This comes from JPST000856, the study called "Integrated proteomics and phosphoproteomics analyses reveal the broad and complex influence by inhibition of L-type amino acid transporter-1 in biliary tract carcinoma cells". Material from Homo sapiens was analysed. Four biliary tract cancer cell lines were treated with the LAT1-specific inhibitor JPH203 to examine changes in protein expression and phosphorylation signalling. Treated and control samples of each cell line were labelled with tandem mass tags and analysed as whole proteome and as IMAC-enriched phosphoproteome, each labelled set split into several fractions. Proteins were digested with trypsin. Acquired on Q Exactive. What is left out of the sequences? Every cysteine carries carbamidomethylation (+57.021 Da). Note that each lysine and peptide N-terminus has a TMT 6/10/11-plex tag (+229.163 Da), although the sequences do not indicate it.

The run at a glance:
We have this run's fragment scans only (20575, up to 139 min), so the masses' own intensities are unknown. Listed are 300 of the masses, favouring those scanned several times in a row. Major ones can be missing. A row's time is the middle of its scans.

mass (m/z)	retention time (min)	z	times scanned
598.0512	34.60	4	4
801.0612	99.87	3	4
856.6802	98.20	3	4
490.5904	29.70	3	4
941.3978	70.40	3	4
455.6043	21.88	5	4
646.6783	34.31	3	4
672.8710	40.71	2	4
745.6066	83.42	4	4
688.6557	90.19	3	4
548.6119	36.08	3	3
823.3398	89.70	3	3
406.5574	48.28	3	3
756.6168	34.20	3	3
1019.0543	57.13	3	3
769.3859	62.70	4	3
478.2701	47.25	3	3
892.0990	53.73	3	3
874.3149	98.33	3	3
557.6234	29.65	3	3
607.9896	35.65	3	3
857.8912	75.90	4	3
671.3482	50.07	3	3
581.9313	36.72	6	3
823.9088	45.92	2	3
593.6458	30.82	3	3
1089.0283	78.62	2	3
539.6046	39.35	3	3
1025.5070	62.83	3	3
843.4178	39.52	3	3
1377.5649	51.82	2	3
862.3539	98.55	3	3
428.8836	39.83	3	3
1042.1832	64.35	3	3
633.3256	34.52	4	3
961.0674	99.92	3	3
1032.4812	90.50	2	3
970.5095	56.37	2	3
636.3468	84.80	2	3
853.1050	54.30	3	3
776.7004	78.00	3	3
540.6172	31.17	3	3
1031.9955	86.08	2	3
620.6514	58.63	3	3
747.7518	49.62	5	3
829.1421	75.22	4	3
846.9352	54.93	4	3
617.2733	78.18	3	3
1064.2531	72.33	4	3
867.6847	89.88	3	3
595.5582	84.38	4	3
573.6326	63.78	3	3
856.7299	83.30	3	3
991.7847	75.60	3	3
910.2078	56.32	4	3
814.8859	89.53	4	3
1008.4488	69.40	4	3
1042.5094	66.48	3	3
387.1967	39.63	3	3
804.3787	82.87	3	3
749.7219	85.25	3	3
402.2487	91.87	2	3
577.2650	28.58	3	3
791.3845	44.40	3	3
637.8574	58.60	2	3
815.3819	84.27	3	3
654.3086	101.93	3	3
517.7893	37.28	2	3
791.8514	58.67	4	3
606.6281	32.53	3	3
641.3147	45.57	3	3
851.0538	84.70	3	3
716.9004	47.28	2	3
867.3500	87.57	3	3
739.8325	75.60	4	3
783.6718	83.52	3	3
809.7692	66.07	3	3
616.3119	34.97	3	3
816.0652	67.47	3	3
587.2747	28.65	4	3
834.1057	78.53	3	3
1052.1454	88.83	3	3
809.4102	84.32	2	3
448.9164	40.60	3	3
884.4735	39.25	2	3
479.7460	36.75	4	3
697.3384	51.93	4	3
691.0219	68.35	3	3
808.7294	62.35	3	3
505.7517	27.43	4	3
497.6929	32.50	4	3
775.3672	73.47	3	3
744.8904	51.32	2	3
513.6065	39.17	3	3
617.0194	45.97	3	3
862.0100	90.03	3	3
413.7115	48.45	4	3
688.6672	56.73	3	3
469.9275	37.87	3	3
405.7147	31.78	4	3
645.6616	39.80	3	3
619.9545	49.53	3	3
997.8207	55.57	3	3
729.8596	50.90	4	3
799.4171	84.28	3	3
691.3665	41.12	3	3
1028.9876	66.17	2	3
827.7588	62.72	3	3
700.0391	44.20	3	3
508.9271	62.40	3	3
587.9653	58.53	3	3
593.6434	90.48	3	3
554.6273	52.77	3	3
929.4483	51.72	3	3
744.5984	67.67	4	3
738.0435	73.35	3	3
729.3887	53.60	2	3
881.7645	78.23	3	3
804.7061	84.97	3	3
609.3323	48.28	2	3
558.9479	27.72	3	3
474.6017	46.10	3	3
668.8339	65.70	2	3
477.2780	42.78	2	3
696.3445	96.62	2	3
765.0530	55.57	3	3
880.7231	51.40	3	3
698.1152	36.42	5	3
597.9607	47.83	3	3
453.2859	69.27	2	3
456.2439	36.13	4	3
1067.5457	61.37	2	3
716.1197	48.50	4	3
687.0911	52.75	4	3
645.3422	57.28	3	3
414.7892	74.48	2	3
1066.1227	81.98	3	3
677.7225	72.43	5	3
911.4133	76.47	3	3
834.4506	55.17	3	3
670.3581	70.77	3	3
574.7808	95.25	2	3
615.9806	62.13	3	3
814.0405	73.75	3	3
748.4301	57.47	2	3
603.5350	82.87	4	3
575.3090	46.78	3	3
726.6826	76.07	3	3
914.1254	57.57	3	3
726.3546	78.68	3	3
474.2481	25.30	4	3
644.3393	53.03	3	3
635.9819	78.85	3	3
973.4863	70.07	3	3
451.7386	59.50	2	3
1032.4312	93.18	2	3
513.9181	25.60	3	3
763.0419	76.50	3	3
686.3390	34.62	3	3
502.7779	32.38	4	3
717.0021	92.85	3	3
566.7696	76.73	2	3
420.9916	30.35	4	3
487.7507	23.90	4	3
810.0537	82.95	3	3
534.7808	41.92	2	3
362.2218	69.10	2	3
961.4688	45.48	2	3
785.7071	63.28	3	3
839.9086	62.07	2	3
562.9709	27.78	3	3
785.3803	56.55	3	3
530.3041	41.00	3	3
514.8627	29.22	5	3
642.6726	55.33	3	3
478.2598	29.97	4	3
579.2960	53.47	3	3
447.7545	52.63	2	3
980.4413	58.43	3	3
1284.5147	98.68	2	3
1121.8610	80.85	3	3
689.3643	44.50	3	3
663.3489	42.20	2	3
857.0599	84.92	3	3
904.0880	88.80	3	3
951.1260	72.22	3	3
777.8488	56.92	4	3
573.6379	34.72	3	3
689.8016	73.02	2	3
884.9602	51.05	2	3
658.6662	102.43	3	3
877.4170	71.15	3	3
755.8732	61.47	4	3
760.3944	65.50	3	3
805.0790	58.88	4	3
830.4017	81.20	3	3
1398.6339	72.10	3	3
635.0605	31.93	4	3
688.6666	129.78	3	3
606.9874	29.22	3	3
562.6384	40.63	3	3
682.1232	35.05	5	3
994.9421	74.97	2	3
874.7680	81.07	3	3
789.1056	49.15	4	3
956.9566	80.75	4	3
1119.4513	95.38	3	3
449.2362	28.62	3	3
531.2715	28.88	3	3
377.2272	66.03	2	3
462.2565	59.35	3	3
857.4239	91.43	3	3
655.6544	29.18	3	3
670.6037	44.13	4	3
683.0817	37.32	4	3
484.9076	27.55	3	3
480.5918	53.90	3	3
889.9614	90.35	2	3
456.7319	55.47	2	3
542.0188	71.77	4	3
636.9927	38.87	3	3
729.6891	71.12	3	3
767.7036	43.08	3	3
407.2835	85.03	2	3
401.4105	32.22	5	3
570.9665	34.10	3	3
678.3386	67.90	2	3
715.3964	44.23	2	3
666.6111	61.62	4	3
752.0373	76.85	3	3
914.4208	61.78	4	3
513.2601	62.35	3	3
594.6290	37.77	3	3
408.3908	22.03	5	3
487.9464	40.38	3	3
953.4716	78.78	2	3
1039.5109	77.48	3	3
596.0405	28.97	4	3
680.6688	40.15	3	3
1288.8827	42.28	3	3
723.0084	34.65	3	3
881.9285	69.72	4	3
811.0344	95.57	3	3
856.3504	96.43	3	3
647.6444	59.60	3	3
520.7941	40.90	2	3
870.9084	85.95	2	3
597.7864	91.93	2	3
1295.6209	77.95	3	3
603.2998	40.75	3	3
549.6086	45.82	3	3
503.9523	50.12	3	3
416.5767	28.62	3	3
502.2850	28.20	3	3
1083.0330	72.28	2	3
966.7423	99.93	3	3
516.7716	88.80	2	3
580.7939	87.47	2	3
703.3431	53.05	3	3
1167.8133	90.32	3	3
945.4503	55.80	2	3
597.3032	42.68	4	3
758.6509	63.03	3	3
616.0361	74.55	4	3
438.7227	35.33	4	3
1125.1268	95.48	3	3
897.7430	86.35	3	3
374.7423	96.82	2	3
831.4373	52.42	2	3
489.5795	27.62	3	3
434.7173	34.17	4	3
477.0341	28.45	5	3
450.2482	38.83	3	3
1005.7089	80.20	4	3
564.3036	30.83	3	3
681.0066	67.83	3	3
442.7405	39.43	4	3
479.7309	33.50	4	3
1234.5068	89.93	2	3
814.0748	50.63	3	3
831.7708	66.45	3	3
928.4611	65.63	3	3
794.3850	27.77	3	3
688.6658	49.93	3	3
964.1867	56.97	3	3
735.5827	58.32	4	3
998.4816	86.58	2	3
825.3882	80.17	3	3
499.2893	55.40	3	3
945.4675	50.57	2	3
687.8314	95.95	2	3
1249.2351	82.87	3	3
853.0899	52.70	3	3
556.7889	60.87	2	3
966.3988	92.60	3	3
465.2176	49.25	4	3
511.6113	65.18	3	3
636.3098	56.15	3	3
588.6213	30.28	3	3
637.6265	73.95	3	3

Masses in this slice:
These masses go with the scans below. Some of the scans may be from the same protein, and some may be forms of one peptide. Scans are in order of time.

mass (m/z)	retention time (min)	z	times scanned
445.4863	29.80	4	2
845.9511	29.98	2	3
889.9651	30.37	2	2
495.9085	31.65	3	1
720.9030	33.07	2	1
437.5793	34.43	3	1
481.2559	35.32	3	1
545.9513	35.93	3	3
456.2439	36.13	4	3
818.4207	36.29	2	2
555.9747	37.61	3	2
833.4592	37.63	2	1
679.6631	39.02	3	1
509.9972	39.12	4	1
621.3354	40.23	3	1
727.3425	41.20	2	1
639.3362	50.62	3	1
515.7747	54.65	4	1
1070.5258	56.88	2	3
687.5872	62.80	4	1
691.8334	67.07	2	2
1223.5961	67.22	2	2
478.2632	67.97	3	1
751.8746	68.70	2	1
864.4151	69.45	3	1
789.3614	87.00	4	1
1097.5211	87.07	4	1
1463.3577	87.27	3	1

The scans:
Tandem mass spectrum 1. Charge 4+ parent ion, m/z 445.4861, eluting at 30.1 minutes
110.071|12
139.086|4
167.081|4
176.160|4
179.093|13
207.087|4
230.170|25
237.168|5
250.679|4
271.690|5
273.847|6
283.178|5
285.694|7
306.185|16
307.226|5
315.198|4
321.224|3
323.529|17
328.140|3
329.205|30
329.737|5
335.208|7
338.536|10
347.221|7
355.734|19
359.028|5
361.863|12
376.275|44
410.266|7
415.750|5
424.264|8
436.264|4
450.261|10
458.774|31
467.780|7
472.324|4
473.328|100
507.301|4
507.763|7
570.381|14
Possible identities:
#1 RRVS[Phospho]HS[Phospho]PPPK, probability 99%
Assigned peaks:
mz,ion
376.275,y1
473.328,y2
237.168,y2(2+)
570.381,y3
285.694,y3(2+)
271.690,b2(2+)
321.224,b3(2+)
355.734,b4-H3PO4(2+)
424.264,b5-H3PO4(2+)
507.763,b6-H3PO4(2+)
110.071,immonium H
230.170,whole tag

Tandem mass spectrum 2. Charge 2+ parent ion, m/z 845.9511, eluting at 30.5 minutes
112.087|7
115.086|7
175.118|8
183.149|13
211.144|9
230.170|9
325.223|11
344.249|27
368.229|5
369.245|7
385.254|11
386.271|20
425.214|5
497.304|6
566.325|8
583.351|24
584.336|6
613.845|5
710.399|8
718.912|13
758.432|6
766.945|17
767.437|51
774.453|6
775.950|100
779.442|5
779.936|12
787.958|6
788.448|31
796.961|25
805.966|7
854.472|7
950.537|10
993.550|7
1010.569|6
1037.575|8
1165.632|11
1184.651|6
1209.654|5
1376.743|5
Possible identities:
#1 RQS[Phospho]PSPSTRPIR, probability 75%
#2 RQSPS[Phospho]PSTRPIR, probability 5%
The site of the modification is ambiguous.
Assigned peaks (first sequence):
mz,ion
175.118,y1
385.254,y3
1010.569,y9
386.271,b1
368.229,y3-NH3
993.550,y9-NH3
497.304,b2-NH3
583.351,b3-H3PO4
767.437,b5-H3PO4
796.961,prec-H3PO4(2+)
112.087,immonium R-NH3
230.170,whole tag

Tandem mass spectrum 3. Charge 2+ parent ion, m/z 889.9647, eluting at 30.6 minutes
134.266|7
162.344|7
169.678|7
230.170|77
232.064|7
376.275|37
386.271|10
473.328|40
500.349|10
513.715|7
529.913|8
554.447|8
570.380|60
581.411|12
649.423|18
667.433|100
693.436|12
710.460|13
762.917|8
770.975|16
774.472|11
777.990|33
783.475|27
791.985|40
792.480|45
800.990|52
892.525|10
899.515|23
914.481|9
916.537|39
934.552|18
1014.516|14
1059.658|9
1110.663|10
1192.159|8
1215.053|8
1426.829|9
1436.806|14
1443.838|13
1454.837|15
The same neutral mass as scan 1, in a different charge state. Recurring here: scan 1's y1, y2 and y3.
Possible identities:
#1 RRVS[Phospho]HS[Phospho]PPPK, probability 99%
Assigned peaks:
mz,ion
376.275,y1
473.328,y2
570.380,y3
667.433,y4
386.271,b1
649.423,y4-H2O
710.460,b4-H3PO4
1014.516,b6-H3PO4
230.170,whole tag

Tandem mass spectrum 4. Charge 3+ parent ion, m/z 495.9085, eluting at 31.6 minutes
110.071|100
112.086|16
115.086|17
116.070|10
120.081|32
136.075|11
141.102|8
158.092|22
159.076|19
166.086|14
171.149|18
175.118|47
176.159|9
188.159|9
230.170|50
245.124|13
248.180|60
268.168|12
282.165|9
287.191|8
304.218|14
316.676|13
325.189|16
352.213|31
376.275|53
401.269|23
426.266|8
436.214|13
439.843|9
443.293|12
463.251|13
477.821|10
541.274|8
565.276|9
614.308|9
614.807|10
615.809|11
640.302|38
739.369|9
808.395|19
Possible identities:
#1 GRHS[Phospho]VGFSSSR, probability 99%
Assigned peaks:
mz,ion
175.118,y1
436.214,y4
640.302,y6
739.369,y7
287.191,b1
443.293,b2
158.092,y1-NH3
245.124,y2-NH3
565.276,y5-H2O
808.395,y8-H3PO4
426.266,b2-NH3
282.165,b3-NH3(2+)
325.189,b4-H3PO4(2+)
463.251,prec-H3PO4(3+)
110.071,immonium H
112.086,immonium R-NH3
120.081,immonium F
230.170,whole tag

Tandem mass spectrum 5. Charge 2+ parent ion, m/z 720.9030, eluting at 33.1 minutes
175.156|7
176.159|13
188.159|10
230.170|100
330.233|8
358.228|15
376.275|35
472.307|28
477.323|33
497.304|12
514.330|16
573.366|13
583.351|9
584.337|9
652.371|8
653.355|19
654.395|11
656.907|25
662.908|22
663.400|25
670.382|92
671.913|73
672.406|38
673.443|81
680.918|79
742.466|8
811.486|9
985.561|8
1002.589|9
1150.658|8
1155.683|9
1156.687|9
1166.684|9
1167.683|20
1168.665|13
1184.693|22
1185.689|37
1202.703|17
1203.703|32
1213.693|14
Possible identities:
#1 QRSS[Phospho]PVTK, probability 95%
Assigned peaks:
mz,ion
376.275,y1
477.323,y2
673.443,y4
358.228,b1
514.330,b2
742.466,y5-H3PO4
497.304,b2-NH3
583.351,b3-H2O
584.337,b3-NH3
670.382,b4-H3PO4
330.233,a1
573.366,a3
671.913,prec-H3PO4(2+)
230.170,whole tag

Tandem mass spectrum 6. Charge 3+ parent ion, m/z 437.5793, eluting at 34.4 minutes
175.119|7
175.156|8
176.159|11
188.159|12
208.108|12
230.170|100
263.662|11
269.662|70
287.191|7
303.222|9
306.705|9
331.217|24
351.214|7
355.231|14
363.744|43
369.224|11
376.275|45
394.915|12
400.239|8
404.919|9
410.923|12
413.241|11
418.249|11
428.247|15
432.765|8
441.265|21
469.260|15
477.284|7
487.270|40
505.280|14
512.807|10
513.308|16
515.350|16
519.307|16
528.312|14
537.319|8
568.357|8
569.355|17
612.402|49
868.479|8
Possible identities:
#1 TSS[Phospho]PPRK, probability 90%
#2 TS[Phospho]SPPRK, probability 5%
The site of the modification is ambiguous.
Assigned peaks (first sequence):
mz,ion
376.275,y1
363.744,y4(2+)
331.217,b1
418.249,b2
515.350,y2-NH3
612.402,y3-NH3
306.705,y3-NH3(2+)
355.231,y4-NH3(2+)
400.239,b2-H2O
487.270,b3-H3PO4
303.222,a1
404.919,prec-H3PO4(3+)
351.214,int(PPR)
230.170,whole tag

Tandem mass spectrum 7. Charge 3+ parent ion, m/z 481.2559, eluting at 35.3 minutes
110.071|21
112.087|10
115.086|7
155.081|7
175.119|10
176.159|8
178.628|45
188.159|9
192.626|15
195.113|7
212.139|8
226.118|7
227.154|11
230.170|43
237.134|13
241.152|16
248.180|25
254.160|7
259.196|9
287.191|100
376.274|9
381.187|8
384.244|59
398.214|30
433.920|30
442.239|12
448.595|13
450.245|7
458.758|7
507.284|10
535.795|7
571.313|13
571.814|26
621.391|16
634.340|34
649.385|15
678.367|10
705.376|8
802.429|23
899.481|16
Possible identities:
#1 GPPPAPRPTS[Phospho]R, probability 55%
#2 GPPPAPRPT[Phospho]SR, probability 40%
The site of the modification is ambiguous.
Assigned peaks (first sequence):
mz,ion
175.119,y1
287.191,b1
384.244,b2
649.385,b5
442.239,y4-H3PO4
259.196,a1
621.391,a5
448.595,prec-H3PO4(3+)
112.087,immonium R-NH3
230.170,whole tag

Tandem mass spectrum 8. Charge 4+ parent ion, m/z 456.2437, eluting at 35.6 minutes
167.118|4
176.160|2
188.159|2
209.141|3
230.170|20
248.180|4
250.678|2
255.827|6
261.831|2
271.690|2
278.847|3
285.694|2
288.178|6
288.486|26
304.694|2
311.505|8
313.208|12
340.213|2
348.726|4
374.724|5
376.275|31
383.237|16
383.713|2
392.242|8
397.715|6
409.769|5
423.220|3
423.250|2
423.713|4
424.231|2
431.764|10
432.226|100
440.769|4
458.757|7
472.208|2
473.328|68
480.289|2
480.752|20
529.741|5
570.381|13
Possible identities:
#1 RRT[Phospho]AS[Phospho]PPPPPK, probability 99%
Assigned peaks:
mz,ion
376.275,y1
473.328,y2
570.381,y3
285.694,y3(2+)
271.690,b2(2+)
397.715,b4(2+)
529.741,b6(2+)
313.208,b3-H3PO4(2+)
348.726,b4-H3PO4(2+)
432.226,b5-H3PO4(2+)
472.208,b5-H2O(2+)
480.752,b6-H3PO4(2+)
230.170,whole tag

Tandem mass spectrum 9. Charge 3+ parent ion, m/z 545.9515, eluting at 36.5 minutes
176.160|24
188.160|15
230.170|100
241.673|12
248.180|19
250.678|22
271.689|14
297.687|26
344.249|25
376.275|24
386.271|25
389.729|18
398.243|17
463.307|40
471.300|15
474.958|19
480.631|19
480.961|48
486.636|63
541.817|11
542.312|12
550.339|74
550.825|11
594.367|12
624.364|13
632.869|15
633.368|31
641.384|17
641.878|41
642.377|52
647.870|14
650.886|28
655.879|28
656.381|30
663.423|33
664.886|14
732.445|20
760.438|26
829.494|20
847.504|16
Possible identities:
#1 RRS[Phospho]PS[Phospho]LSSK, probability 85%
#2 RRS[Phospho]PSLS[Phospho]SK, probability 10%
The site of the modification is ambiguous.
Assigned peaks (first sequence):
mz,ion
376.275,y1
463.307,y2
550.339,y3
663.423,y4
386.271,b1
271.689,b2(2+)
732.445,y5-H3PO4
829.494,y6-H3PO4
230.170,whole tag

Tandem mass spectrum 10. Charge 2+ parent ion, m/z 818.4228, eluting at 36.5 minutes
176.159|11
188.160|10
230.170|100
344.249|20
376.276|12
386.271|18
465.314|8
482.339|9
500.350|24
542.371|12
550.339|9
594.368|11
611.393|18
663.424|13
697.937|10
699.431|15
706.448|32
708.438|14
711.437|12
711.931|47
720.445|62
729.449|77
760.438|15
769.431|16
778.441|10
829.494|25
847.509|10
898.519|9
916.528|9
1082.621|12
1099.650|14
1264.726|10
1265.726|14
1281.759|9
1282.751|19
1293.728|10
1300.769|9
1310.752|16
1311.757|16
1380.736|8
Same neutral mass as scan 9, in a different charge state and at about the same time. The peaks in common include scan 9's b1, y1, y3 and y4.
Possible identities:
#1 RRS[Phospho]PS[Phospho]LSSK, probability 99%
Assigned peaks:
mz,ion
376.276,y1
550.339,y3
663.424,y4
386.271,b1
542.371,b2
829.494,y6-H3PO4
611.393,b3-H3PO4
769.431,prec-H3PO4(2+)
230.170,whole tag

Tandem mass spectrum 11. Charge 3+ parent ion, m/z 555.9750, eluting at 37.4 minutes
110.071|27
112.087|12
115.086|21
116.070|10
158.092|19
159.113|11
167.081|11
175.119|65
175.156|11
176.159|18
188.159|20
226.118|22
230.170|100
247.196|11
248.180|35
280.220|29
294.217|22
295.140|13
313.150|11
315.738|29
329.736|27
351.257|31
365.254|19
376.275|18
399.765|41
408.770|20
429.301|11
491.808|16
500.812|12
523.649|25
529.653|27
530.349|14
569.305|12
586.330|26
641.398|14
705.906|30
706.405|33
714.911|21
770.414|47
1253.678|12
Possible identities:
#1 KAAS[Phospho]PSPQSVR, probability 99%
Assigned peaks:
mz,ion
175.119,y1
586.330,y5
770.414,y7
294.217,b1(2+)
329.736,b2(2+)
365.254,b3(2+)
158.092,y1-NH3
569.305,y5-NH3
399.765,b4-H3PO4(2+)
491.808,b6-H3PO4(2+)
295.140,int(SPQ-H2O)
313.150,int(SPQ)
112.087,immonium R-NH3
230.170,whole tag

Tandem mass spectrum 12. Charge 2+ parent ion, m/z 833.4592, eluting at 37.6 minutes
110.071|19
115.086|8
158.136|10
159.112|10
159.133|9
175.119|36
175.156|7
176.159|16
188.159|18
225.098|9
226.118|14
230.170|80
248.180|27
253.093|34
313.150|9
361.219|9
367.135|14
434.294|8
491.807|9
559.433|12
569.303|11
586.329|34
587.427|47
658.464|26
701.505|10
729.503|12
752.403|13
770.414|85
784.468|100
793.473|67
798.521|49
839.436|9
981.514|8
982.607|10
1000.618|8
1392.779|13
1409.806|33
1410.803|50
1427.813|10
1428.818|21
The same neutral mass as scan 11, in a different charge state and at about the same time. Recurring here: scan 11's y1, y5 and y7.
Possible identities:
#1 KAAS[Phospho]PSPQSVR, probability 98%
Assigned peaks:
mz,ion
175.119,y1
361.219,y3
586.329,y5
770.414,y7
587.427,b1
658.464,b2
729.503,b3
569.303,y5-NH3
752.403,y7-H2O
839.436,y8-H3PO4
981.514,y10-H3PO4
798.521,b4-H3PO4
982.607,b6-H3PO4
491.807,b6-H3PO4(2+)
559.433,a1
701.505,a3
784.468,prec-H3PO4(2+)
226.118,int(PQ)
313.150,int(SPQ)
230.170,whole tag

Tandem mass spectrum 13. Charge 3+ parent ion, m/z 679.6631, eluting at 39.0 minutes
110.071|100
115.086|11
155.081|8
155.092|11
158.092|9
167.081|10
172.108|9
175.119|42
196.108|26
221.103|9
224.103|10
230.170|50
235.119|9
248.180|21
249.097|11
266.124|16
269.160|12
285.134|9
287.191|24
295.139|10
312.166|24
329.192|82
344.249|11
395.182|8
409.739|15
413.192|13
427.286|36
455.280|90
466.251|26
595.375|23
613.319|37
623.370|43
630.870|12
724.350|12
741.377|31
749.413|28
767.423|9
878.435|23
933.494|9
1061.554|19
Possible identities:
#1 GPAPAGSPS[Phospho]QHQFHPGR, probability 85%
#2 GPAPAGS[Phospho]PSQHQFHPGR, probability 15%
The site of the modification is ambiguous.
Assigned peaks (first sequence):
mz,ion
175.119,y1
329.192,y3
466.251,y4
613.319,y5
741.377,y6
878.435,y7
287.191,b1
455.280,b3
623.370,b5
767.423,b7
158.092,y1-NH3
312.166,y3-NH3
724.350,y6-NH3
749.413,b7-H2O
933.494,b9-H3PO4
1061.554,b10-H3PO4
427.286,a3
595.375,a5
155.081,int(PG)
235.119,int(HP)
266.124,int(QH)
285.134,int(FH)
413.192,int(HQF)
110.071,immonium H
230.170,whole tag

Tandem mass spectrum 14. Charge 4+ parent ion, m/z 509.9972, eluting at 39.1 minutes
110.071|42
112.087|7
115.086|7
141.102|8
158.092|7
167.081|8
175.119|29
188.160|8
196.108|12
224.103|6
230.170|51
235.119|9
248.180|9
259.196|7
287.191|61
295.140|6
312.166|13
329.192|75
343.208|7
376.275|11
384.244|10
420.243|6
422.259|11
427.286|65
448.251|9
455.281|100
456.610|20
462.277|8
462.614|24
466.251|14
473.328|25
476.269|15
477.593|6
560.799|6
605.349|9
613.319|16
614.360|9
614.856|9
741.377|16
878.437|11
The same neutral mass as scan 13, at another charge and at about the same time. A modification may sit on another residue here, which would move the fragments between the two sites. The peaks in common include scan 13's b1, b3, y1, y3, y4, y5, y6 and y7.
Possible identities:
#1 GPAPAGS[Phospho]PSQHQFHPGR, probability 80%
#2 GPAPAGSPS[Phospho]QHQFHPGR, probability 20%
The site of the modification is ambiguous.
Assigned peaks (first sequence):
mz,ion
175.119,y1
329.192,y3
466.251,y4
613.319,y5
741.377,y6
878.437,y7
287.191,b1
384.244,b2
455.281,b3
158.092,y1-NH3
312.166,y3-NH3
259.196,a1
427.286,a3
235.119,int(HP)
110.071,immonium H
112.087,immonium R-NH3
230.170,whole tag

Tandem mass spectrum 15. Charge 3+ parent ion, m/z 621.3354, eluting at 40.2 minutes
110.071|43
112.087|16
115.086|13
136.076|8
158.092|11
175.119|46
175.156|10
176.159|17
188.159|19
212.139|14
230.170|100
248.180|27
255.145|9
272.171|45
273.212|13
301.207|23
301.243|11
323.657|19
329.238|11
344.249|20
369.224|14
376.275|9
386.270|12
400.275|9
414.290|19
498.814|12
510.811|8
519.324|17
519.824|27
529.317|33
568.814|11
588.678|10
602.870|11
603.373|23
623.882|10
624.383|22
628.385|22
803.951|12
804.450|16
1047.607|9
Possible identities:
#1 VAEVHTAKES[Phospho]PR, probability 85%
#2 VAEVHT[Phospho]AKESPR, probability 10%
The site of the modification is ambiguous.
Assigned peaks (first sequence):
mz,ion
175.119,y1
272.171,y2
329.238,b1
400.275,b2
529.317,b3
628.385,b4
158.092,y1-NH3
255.145,y2-NH3
301.243,a1
588.678,prec-H3PO4(3+)
110.071,immonium H
112.087,immonium R-NH3
230.170,whole tag

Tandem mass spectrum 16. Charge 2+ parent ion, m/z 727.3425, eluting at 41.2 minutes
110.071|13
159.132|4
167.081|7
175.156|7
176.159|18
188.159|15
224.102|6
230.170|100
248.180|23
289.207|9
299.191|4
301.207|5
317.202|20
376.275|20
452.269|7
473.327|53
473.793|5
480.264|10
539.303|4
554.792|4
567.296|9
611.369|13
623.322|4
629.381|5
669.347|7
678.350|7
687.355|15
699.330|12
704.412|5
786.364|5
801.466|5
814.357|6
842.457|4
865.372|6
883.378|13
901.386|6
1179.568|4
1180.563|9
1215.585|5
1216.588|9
Possible identities:
#1 SYSCSS[Phospho]PK, probability 98%
Assigned peaks:
mz,ion
376.275,y1
473.327,y2
317.202,b1
480.264,b2
567.296,b3
814.357,b5
629.381,y4-H3PO4
883.378,b6-H3PO4
289.207,a1
452.269,a2
539.303,a3
786.364,a5
678.350,prec-H3PO4(2+)
230.170,whole tag

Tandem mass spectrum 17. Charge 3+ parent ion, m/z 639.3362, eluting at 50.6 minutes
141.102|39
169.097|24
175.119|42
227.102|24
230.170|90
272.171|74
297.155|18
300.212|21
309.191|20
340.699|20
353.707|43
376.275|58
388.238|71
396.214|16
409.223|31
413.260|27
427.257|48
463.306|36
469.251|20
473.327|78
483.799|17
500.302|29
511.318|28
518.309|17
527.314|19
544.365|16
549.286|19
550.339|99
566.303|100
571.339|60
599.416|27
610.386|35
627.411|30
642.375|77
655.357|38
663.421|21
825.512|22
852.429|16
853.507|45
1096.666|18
Possible identities:
#1 RAAVPELSAQPAGS[Phospho]PR, probability 99%
Assigned peaks:
mz,ion
175.119,y1
272.171,y2
627.411,b4
853.507,b6
427.257,b6(2+)
483.799,b7(2+)
527.314,b8(2+)
469.251,y5-H3PO4
566.303,y6-H3PO4
852.429,y9-H3PO4
511.318,b3-NH3
610.386,b4-NH3
518.309,b8-H2O(2+)
599.416,a4
825.512,a6
297.155,int(AQP)
230.170,whole tag

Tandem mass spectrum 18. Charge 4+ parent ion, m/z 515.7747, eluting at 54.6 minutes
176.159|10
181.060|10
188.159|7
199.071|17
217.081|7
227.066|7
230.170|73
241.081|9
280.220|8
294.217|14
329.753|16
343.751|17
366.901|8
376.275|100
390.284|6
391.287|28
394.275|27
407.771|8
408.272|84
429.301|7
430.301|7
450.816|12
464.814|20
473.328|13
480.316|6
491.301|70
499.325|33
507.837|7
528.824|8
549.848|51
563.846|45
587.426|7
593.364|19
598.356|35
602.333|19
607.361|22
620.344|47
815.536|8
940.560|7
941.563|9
Possible identities:
#1 KVELS[Phospho]ESEEDK, probability 98%
Assigned peaks:
mz,ion
376.275,y1
491.301,y2
620.344,y3
587.426,b1
294.217,b1(2+)
343.751,b2(2+)
815.536,b3
408.272,b3(2+)
464.814,b4(2+)
602.333,y3-H2O
499.325,b5-H3PO4(2+)
563.846,b6-H3PO4(2+)
607.361,b7-H3PO4(2+)
199.071,int(ES-H2O)
217.081,int(ES)
230.170,whole tag

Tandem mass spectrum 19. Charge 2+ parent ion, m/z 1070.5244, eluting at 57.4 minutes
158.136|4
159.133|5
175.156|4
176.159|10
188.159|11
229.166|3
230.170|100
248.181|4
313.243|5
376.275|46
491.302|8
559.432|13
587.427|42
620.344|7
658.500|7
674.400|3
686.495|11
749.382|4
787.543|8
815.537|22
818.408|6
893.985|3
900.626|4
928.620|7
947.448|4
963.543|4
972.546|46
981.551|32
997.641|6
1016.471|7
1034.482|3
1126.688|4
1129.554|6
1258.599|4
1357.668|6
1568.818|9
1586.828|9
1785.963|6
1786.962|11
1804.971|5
Against scan 18, the neutral mass is about 79.96 Da heavier. Recurring here: scan 18's b1, b3, y1, y2 and y3.
Possible identities:
#1 KVELS[Phospho]ES[Phospho]EEDK, probability 99%
Assigned peaks:
mz,ion
376.275,y1
491.302,y2
620.344,y3
749.382,y4
587.427,b1
686.495,b2
815.537,b3
928.620,b4
818.408,y5-H3PO4
947.448,y6-H3PO4
997.641,b5-H3PO4
1126.688,b6-H3PO4
559.432,a1
658.500,a2
787.543,a3
900.626,a4
230.170,whole tag

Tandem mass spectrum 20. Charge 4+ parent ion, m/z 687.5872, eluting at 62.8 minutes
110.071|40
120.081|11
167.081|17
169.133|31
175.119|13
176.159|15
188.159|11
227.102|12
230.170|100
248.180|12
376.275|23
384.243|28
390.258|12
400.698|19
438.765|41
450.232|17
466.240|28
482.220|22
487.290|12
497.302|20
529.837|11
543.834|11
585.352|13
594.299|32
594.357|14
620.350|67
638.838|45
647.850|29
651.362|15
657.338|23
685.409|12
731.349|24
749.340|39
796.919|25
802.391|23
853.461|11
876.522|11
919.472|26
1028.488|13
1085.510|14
Possible identities:
#1 RQPPVS[Phospho]PLTLS[Phospho]PGPEAHQGFSR, probability 75%
#2 RQPPVS[Phospho]PLT[Phospho]LSPGPEAHQGFSR, probability 15%
The site of the modification is ambiguous.
Assigned peaks (first sequence):
mz,ion
175.119,y1
466.240,y4
594.299,y5
802.391,y7
1028.488,y9
1085.510,y10
497.302,b2-NH3
594.357,b3-NH3
876.522,b6-H3PO4
438.765,b6-H3PO4(2+)
487.290,b7-H3PO4(2+)
543.834,b8-H3PO4(2+)
110.071,immonium H
120.081,immonium F
230.170,whole tag

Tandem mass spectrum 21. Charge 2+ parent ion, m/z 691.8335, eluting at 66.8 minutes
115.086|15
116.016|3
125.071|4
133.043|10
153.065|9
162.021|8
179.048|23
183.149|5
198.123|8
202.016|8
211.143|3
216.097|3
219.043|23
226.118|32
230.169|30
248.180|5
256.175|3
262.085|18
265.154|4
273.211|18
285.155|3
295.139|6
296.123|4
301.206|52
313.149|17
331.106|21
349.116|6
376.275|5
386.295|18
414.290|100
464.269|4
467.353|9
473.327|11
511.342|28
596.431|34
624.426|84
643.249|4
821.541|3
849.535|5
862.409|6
Possible identities:
#1 ALPLPQSST[Phospho]C, probability 65%
#2 ALPLPQSS[Phospho]TC, probability 25%
#3 ALPLPQS[Phospho]STC, probability 10%
The site of the modification is ambiguous.
Assigned peaks (first sequence):
mz,ion
179.048,y1
301.206,b1
414.290,b2
511.342,b3
624.426,b4
849.535,b6
262.085,y2-H3PO4
349.116,y3-H3PO4
273.211,a1
386.295,a2
596.431,a4
821.541,a6
183.149,int(LP-CO)
198.123,int(PQ-CO)
211.143,int(LP)
216.097,int(QS)
226.118,int(PQ)
295.139,int(PQS-H2O)
313.149,int(PQS)
133.043,immonium C(cam)
230.169,whole tag

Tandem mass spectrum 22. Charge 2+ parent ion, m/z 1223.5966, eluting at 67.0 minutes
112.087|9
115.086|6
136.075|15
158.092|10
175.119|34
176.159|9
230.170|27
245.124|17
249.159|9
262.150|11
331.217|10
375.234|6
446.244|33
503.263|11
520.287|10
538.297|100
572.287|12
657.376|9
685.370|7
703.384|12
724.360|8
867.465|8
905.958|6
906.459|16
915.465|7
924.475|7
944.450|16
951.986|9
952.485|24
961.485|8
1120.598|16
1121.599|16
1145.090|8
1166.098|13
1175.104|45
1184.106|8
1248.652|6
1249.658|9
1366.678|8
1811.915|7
Possible identities:
#1 TDGSIS[Phospho]GDRQPVTVADYISR, probability 90%
#2 TDGS[Phospho]ISGDRQPVTVADYISR, probability 10%
The site of the modification is ambiguous.
Assigned peaks (first sequence):
mz,ion
175.119,y1
262.150,y2
375.234,y3
538.297,y4
724.360,y6
924.475,y8
1120.598,y10
1248.652,y11
331.217,b1
446.244,b2
503.263,b3
703.384,b5
158.092,y1-NH3
245.124,y2-NH3
520.287,y4-H2O
906.459,y8-H2O
951.986,y18-H3PO4(2+)
572.287,b4-H2O
685.370,b5-H2O
944.450,b8-H3PO4
905.958,b16-H3PO4(2+)
112.087,immonium R-NH3
136.075,immonium Y
230.170,whole tag
1121.599,y10 isotope
1249.658,y11 isotope

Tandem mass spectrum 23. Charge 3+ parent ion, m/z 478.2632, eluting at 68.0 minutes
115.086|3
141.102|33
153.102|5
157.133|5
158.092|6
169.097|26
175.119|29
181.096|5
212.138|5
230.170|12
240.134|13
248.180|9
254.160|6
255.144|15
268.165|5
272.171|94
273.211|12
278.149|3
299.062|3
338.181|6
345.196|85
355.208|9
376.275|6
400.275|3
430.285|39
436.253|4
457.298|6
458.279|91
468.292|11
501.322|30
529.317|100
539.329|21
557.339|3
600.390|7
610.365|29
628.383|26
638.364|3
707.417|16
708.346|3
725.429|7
Possible identities:
#1 DLAVPAALT[Phospho]PR, probability 99%
Assigned peaks:
mz,ion
175.119,y1
272.171,y2
708.346,y6
345.196,b1
458.279,b2
529.317,b3
628.383,b4
158.092,y1-NH3
254.160,y2-H2O
255.144,y2-NH3
355.208,y3-H3PO4
468.292,y4-H3PO4
539.329,y5-H3PO4
430.285,a2
501.322,a3
600.390,a4
141.102,int(PA-CO)
169.097,int(PA)
240.134,int(PAA)
268.165,int(AVP)
230.170,whole tag

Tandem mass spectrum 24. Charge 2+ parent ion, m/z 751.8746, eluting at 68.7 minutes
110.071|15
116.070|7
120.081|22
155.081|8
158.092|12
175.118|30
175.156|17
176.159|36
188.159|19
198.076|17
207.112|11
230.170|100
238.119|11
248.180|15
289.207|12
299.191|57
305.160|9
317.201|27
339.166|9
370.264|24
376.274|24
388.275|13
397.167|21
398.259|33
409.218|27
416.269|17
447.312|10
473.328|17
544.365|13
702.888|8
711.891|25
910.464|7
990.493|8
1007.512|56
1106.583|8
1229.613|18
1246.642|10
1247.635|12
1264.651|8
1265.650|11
Possible identities:
#1 S[Phospho]VPGTTLESFR, probability 99%
Assigned peaks:
mz,ion
175.118,y1
409.218,y3
910.464,y8
1007.512,y9
1106.583,y10
397.167,b1
158.092,y1-NH3
305.160,y2-NH3
990.493,y9-NH3
398.259,b2-H3PO4
702.888,prec-H3PO4(2+)
120.081,immonium F
230.170,whole tag

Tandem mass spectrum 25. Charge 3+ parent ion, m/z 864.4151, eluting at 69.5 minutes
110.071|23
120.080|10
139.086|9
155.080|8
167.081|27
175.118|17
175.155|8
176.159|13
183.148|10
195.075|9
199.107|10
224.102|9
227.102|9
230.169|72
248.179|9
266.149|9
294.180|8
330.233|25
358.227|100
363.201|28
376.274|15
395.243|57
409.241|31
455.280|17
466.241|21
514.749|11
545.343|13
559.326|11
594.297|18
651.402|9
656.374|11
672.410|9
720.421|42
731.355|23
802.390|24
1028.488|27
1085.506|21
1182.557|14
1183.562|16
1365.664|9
Possible identities:
#1 QPPVS[Phospho]PLTLS[Phospho]PGPEAHQGFSR, probability 75%
#2 QPPVS[Phospho]PLT[Phospho]LSPGPEAHQGFSR, probability 20%
The site of the modification is ambiguous.
Assigned peaks (first sequence):
mz,ion
175.118,y1
466.241,y4
594.297,y5
731.355,y6
802.390,y7
1028.488,y9
514.749,y9(2+)
1085.506,y10
1182.557,y11
358.227,b1
455.280,b2
651.402,b4
720.421,b5-H3PO4
330.233,a1
155.080,int(PG)
199.107,int(PE-CO)
227.102,int(PE)
294.180,int(PPV)
110.071,immonium H
120.080,immonium F
230.169,whole tag
1183.562,y11 isotope

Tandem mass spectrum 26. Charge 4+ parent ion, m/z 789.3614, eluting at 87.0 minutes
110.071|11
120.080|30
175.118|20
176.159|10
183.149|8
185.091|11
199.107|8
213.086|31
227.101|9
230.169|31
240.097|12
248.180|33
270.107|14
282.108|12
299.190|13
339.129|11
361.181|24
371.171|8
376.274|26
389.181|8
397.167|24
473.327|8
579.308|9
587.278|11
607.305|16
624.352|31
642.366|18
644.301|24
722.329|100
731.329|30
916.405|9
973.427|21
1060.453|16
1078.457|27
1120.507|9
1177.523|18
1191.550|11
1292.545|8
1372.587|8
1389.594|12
Possible identities:
#1 S[Phospho]PLDPDSGLLSCTLPN[Deamidated]GFGGQSGPEGER, probability 90%
Assigned peaks:
mz,ion
175.118,y1
361.181,y3
587.278,y5
644.301,y6
731.329,y7
916.405,y9
973.427,y10
1120.507,y11
1177.523,y12
1292.545,y13
1389.594,y14
397.167,b1
607.305,b3
722.329,b4
1078.457,b8
1191.550,b9
1372.587,y14-NH3
624.352,b4-H3PO4
1060.453,b8-H2O
579.308,a3
185.091,int(DP-CO)
199.107,int(PE-CO)
213.086,int(DP)
227.101,int(PE)
270.107,int(PN[Deamidated]G)
120.080,immonium F
230.169,whole tag

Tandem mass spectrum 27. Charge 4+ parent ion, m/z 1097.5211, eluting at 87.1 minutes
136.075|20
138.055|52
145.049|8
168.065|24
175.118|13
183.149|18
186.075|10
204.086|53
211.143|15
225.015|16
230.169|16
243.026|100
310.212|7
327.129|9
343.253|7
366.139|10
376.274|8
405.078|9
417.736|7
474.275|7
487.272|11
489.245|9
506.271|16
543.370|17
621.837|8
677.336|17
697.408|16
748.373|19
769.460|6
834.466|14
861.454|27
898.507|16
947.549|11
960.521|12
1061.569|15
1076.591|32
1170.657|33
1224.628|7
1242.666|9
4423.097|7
Possible identities:
#1 EQPLHLEPS[Phospho]PPASPTQSPDNLTCTET[Phospho]PLVIAGNPAYR, probability 30%
#2 EQPLHLEPS[Phospho]PPASPTQS[Phospho]PDNLTCTETPLVIAGNPAYR, probability 20%
#3 EQPLHLEPS[Phospho]PPAS[Phospho]PTQSPDNLTCTETPLVIAGNPAYR, probability 20%
#4 EQPLHLEPS[Phospho]PPASPTQSPDNLTCT[Phospho]ETPLVIAGNPAYR, probability 5%
The site of the modification is ambiguous.
Assigned peaks (first sequence):
mz,ion
175.118,y1
506.271,y4
677.336,y6
748.373,y7
861.454,y8
960.521,y9
1170.657,y11
487.272,b2
697.408,b4
834.466,b5
417.736,b5(2+)
947.549,b6
474.275,b6(2+)
1076.591,b7
489.245,y4-NH3
1242.666,b9-H3PO4
621.837,b9-H3PO4(2+)
310.212,int(PLV)
327.129,int(PDN)
136.075,immonium Y
230.169,whole tag

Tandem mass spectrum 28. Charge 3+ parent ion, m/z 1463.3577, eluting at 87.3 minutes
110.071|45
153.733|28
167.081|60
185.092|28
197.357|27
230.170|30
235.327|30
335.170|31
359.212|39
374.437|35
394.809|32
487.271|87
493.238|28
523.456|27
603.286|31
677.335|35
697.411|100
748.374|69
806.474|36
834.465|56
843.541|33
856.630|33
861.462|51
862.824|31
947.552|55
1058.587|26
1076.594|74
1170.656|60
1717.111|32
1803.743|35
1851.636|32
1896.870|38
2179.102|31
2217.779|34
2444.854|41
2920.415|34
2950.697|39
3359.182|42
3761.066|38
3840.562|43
Possible identities:
#1 EQPLHLEPS[Phospho]PPAS[Phospho]PTQSPDNLTCTETPLVIAGNPAYR as its M+1 isotope, probability 15%
#2 EQPLHLEPS[Phospho]PPASPTQSPDNLTCTET[Phospho]PLVIAGNPAYR as its M+1 isotope, probability 15%
#3 EQPLHLEPS[Phospho]PPASPTQS[Phospho]PDNLTCTETPLVIAGNPAYR as its M+1 isotope, probability 15%
#4 EQPLHLEPSPPAS[Phospho]PTQSPDNLTCTET[Phospho]PLVIAGNPAYR as its M+1 isotope, probability 5%
The site of the modification is ambiguous.
Assigned peaks (first sequence):
mz,ion
677.335,y6
748.374,y7
861.462,y8
1170.656,y11
359.212,b1
487.271,b2
697.411,b4
834.465,b5
947.552,b6
1076.594,b7
603.286,y5-NH3
1058.587,b7-H2O
806.474,a5
167.081,int(SP-H2O)
185.092,int(SP)
110.071,immonium H
230.170,whole tag

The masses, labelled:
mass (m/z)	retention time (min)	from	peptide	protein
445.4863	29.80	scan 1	RRVS[Phospho]HS[Phospho]PPPK	SRRM1
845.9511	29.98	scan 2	RQS[Phospho]PSPSTRPIR (uncertain)	SRRM1, if the peptide is right
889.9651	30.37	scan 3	RRVS[Phospho]HS[Phospho]PPPK	SRRM1
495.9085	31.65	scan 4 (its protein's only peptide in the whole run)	GRHS[Phospho]VGFSSSR	CCSER1 (rests on one peptide)
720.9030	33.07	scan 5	QRSS[Phospho]PVTK	SRRM1
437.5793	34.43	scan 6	TSS[Phospho]PPRK (site uncertain)	SRRM1
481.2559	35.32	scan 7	GPPPAPRPTS[Phospho]R (site uncertain)	FXR2
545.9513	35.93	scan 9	RRS[Phospho]PS[Phospho]LSSK (site uncertain)	SRRM1
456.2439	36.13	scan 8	RRT[Phospho]AS[Phospho]PPPPPK	SRRM1
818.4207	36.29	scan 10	RRS[Phospho]PS[Phospho]LSSK	SRRM1
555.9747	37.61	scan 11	KAAS[Phospho]PSPQSVR	SRRM1
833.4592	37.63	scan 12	KAAS[Phospho]PSPQSVR	SRRM1
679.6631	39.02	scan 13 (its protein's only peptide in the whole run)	GPAPAGSPS[Phospho]QHQFHPGR (site uncertain)	TENT4A (rests on one peptide)
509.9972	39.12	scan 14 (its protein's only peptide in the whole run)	GPAPAGS[Phospho]PSQHQFHPGR (site uncertain)	TENT4A (rests on one peptide)
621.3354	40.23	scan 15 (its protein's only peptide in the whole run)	VAEVHTAKES[Phospho]PR (site uncertain)	DYNC2I1 (rests on one peptide)
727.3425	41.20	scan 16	SYSCSS[Phospho]PK	ARHGEF28
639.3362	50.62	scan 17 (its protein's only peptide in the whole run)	RAAVPELSAQPAGS[Phospho]PR	WTIP (rests on one peptide)
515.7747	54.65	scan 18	KVELS[Phospho]ESEEDK	SRRM1
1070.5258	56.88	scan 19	KVELS[Phospho]ES[Phospho]EEDK	SRRM1
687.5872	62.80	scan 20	RQPPVS[Phospho]PLTLS[Phospho]PGPEAHQGFSR (site uncertain)	CRTC3
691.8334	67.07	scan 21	ALPLPQSST[Phospho]C (site uncertain)	IGF1R
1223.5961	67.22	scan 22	TDGSIS[Phospho]GDRQPVTVADYISR (site uncertain)	FXR2
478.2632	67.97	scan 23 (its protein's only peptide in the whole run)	DLAVPAALT[Phospho]PR	NUP210 (rests on one peptide)
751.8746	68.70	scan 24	S[Phospho]VPGTTLESFR	ARHGEF28
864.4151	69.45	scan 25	QPPVS[Phospho]PLTLS[Phospho]PGPEAHQGFSR (site uncertain)	CRTC3
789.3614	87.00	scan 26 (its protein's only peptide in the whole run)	S[Phospho]PLDPDSGLLSCTLPN[Deamidated]GFGGQSGPEGER	SENP3 (rests on one peptide)
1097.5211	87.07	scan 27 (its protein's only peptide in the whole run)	EQPLHLEPS[Phospho]PPASPTQSPDNLTCTET[Phospho]PLVIAGNPAYR (only a guess)	IL4R, if the peptide is right (rests on one peptide)
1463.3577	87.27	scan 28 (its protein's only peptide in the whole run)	EQPLHLEPS[Phospho]PPAS[Phospho]PTQSPDNLTCTETPLVIAGNPAYR as its M+1 isotope (only a guess)	IL4R, if the peptide is right (rests on one peptide)

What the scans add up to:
- Scans 1, 3, 5, 6, 8, 9, 10, 11, 12, 18 and 19: 7 peptides of Serine/arginine repetitive matrix protein 1 (SRRM1, Q8IYB3). These scans cover residues 378-384, 459-469, 612-622, 633-659 and 735-745 of its 904 residues. Scan 2 may belong here too.
- Scans 7 and 22: 2 peptides of RNA-binding protein FXR2 (FXR2, P51116). These scans cover residues 491-501 and 598-617 of its 673 residues.
- Scans 16 and 24: 2 peptides of Rho guanine nucleotide exchange factor 28 (ARHGEF28, Q8N1W1). These scans cover residues 556-563 and 758-768 of its 1705 residues.
- Scans 20 and 25: 2 peptides of CREB-regulated transcription coactivator 3 (CRTC3, Q6UUV7). These scans cover residues 386-407 of its 619 residues.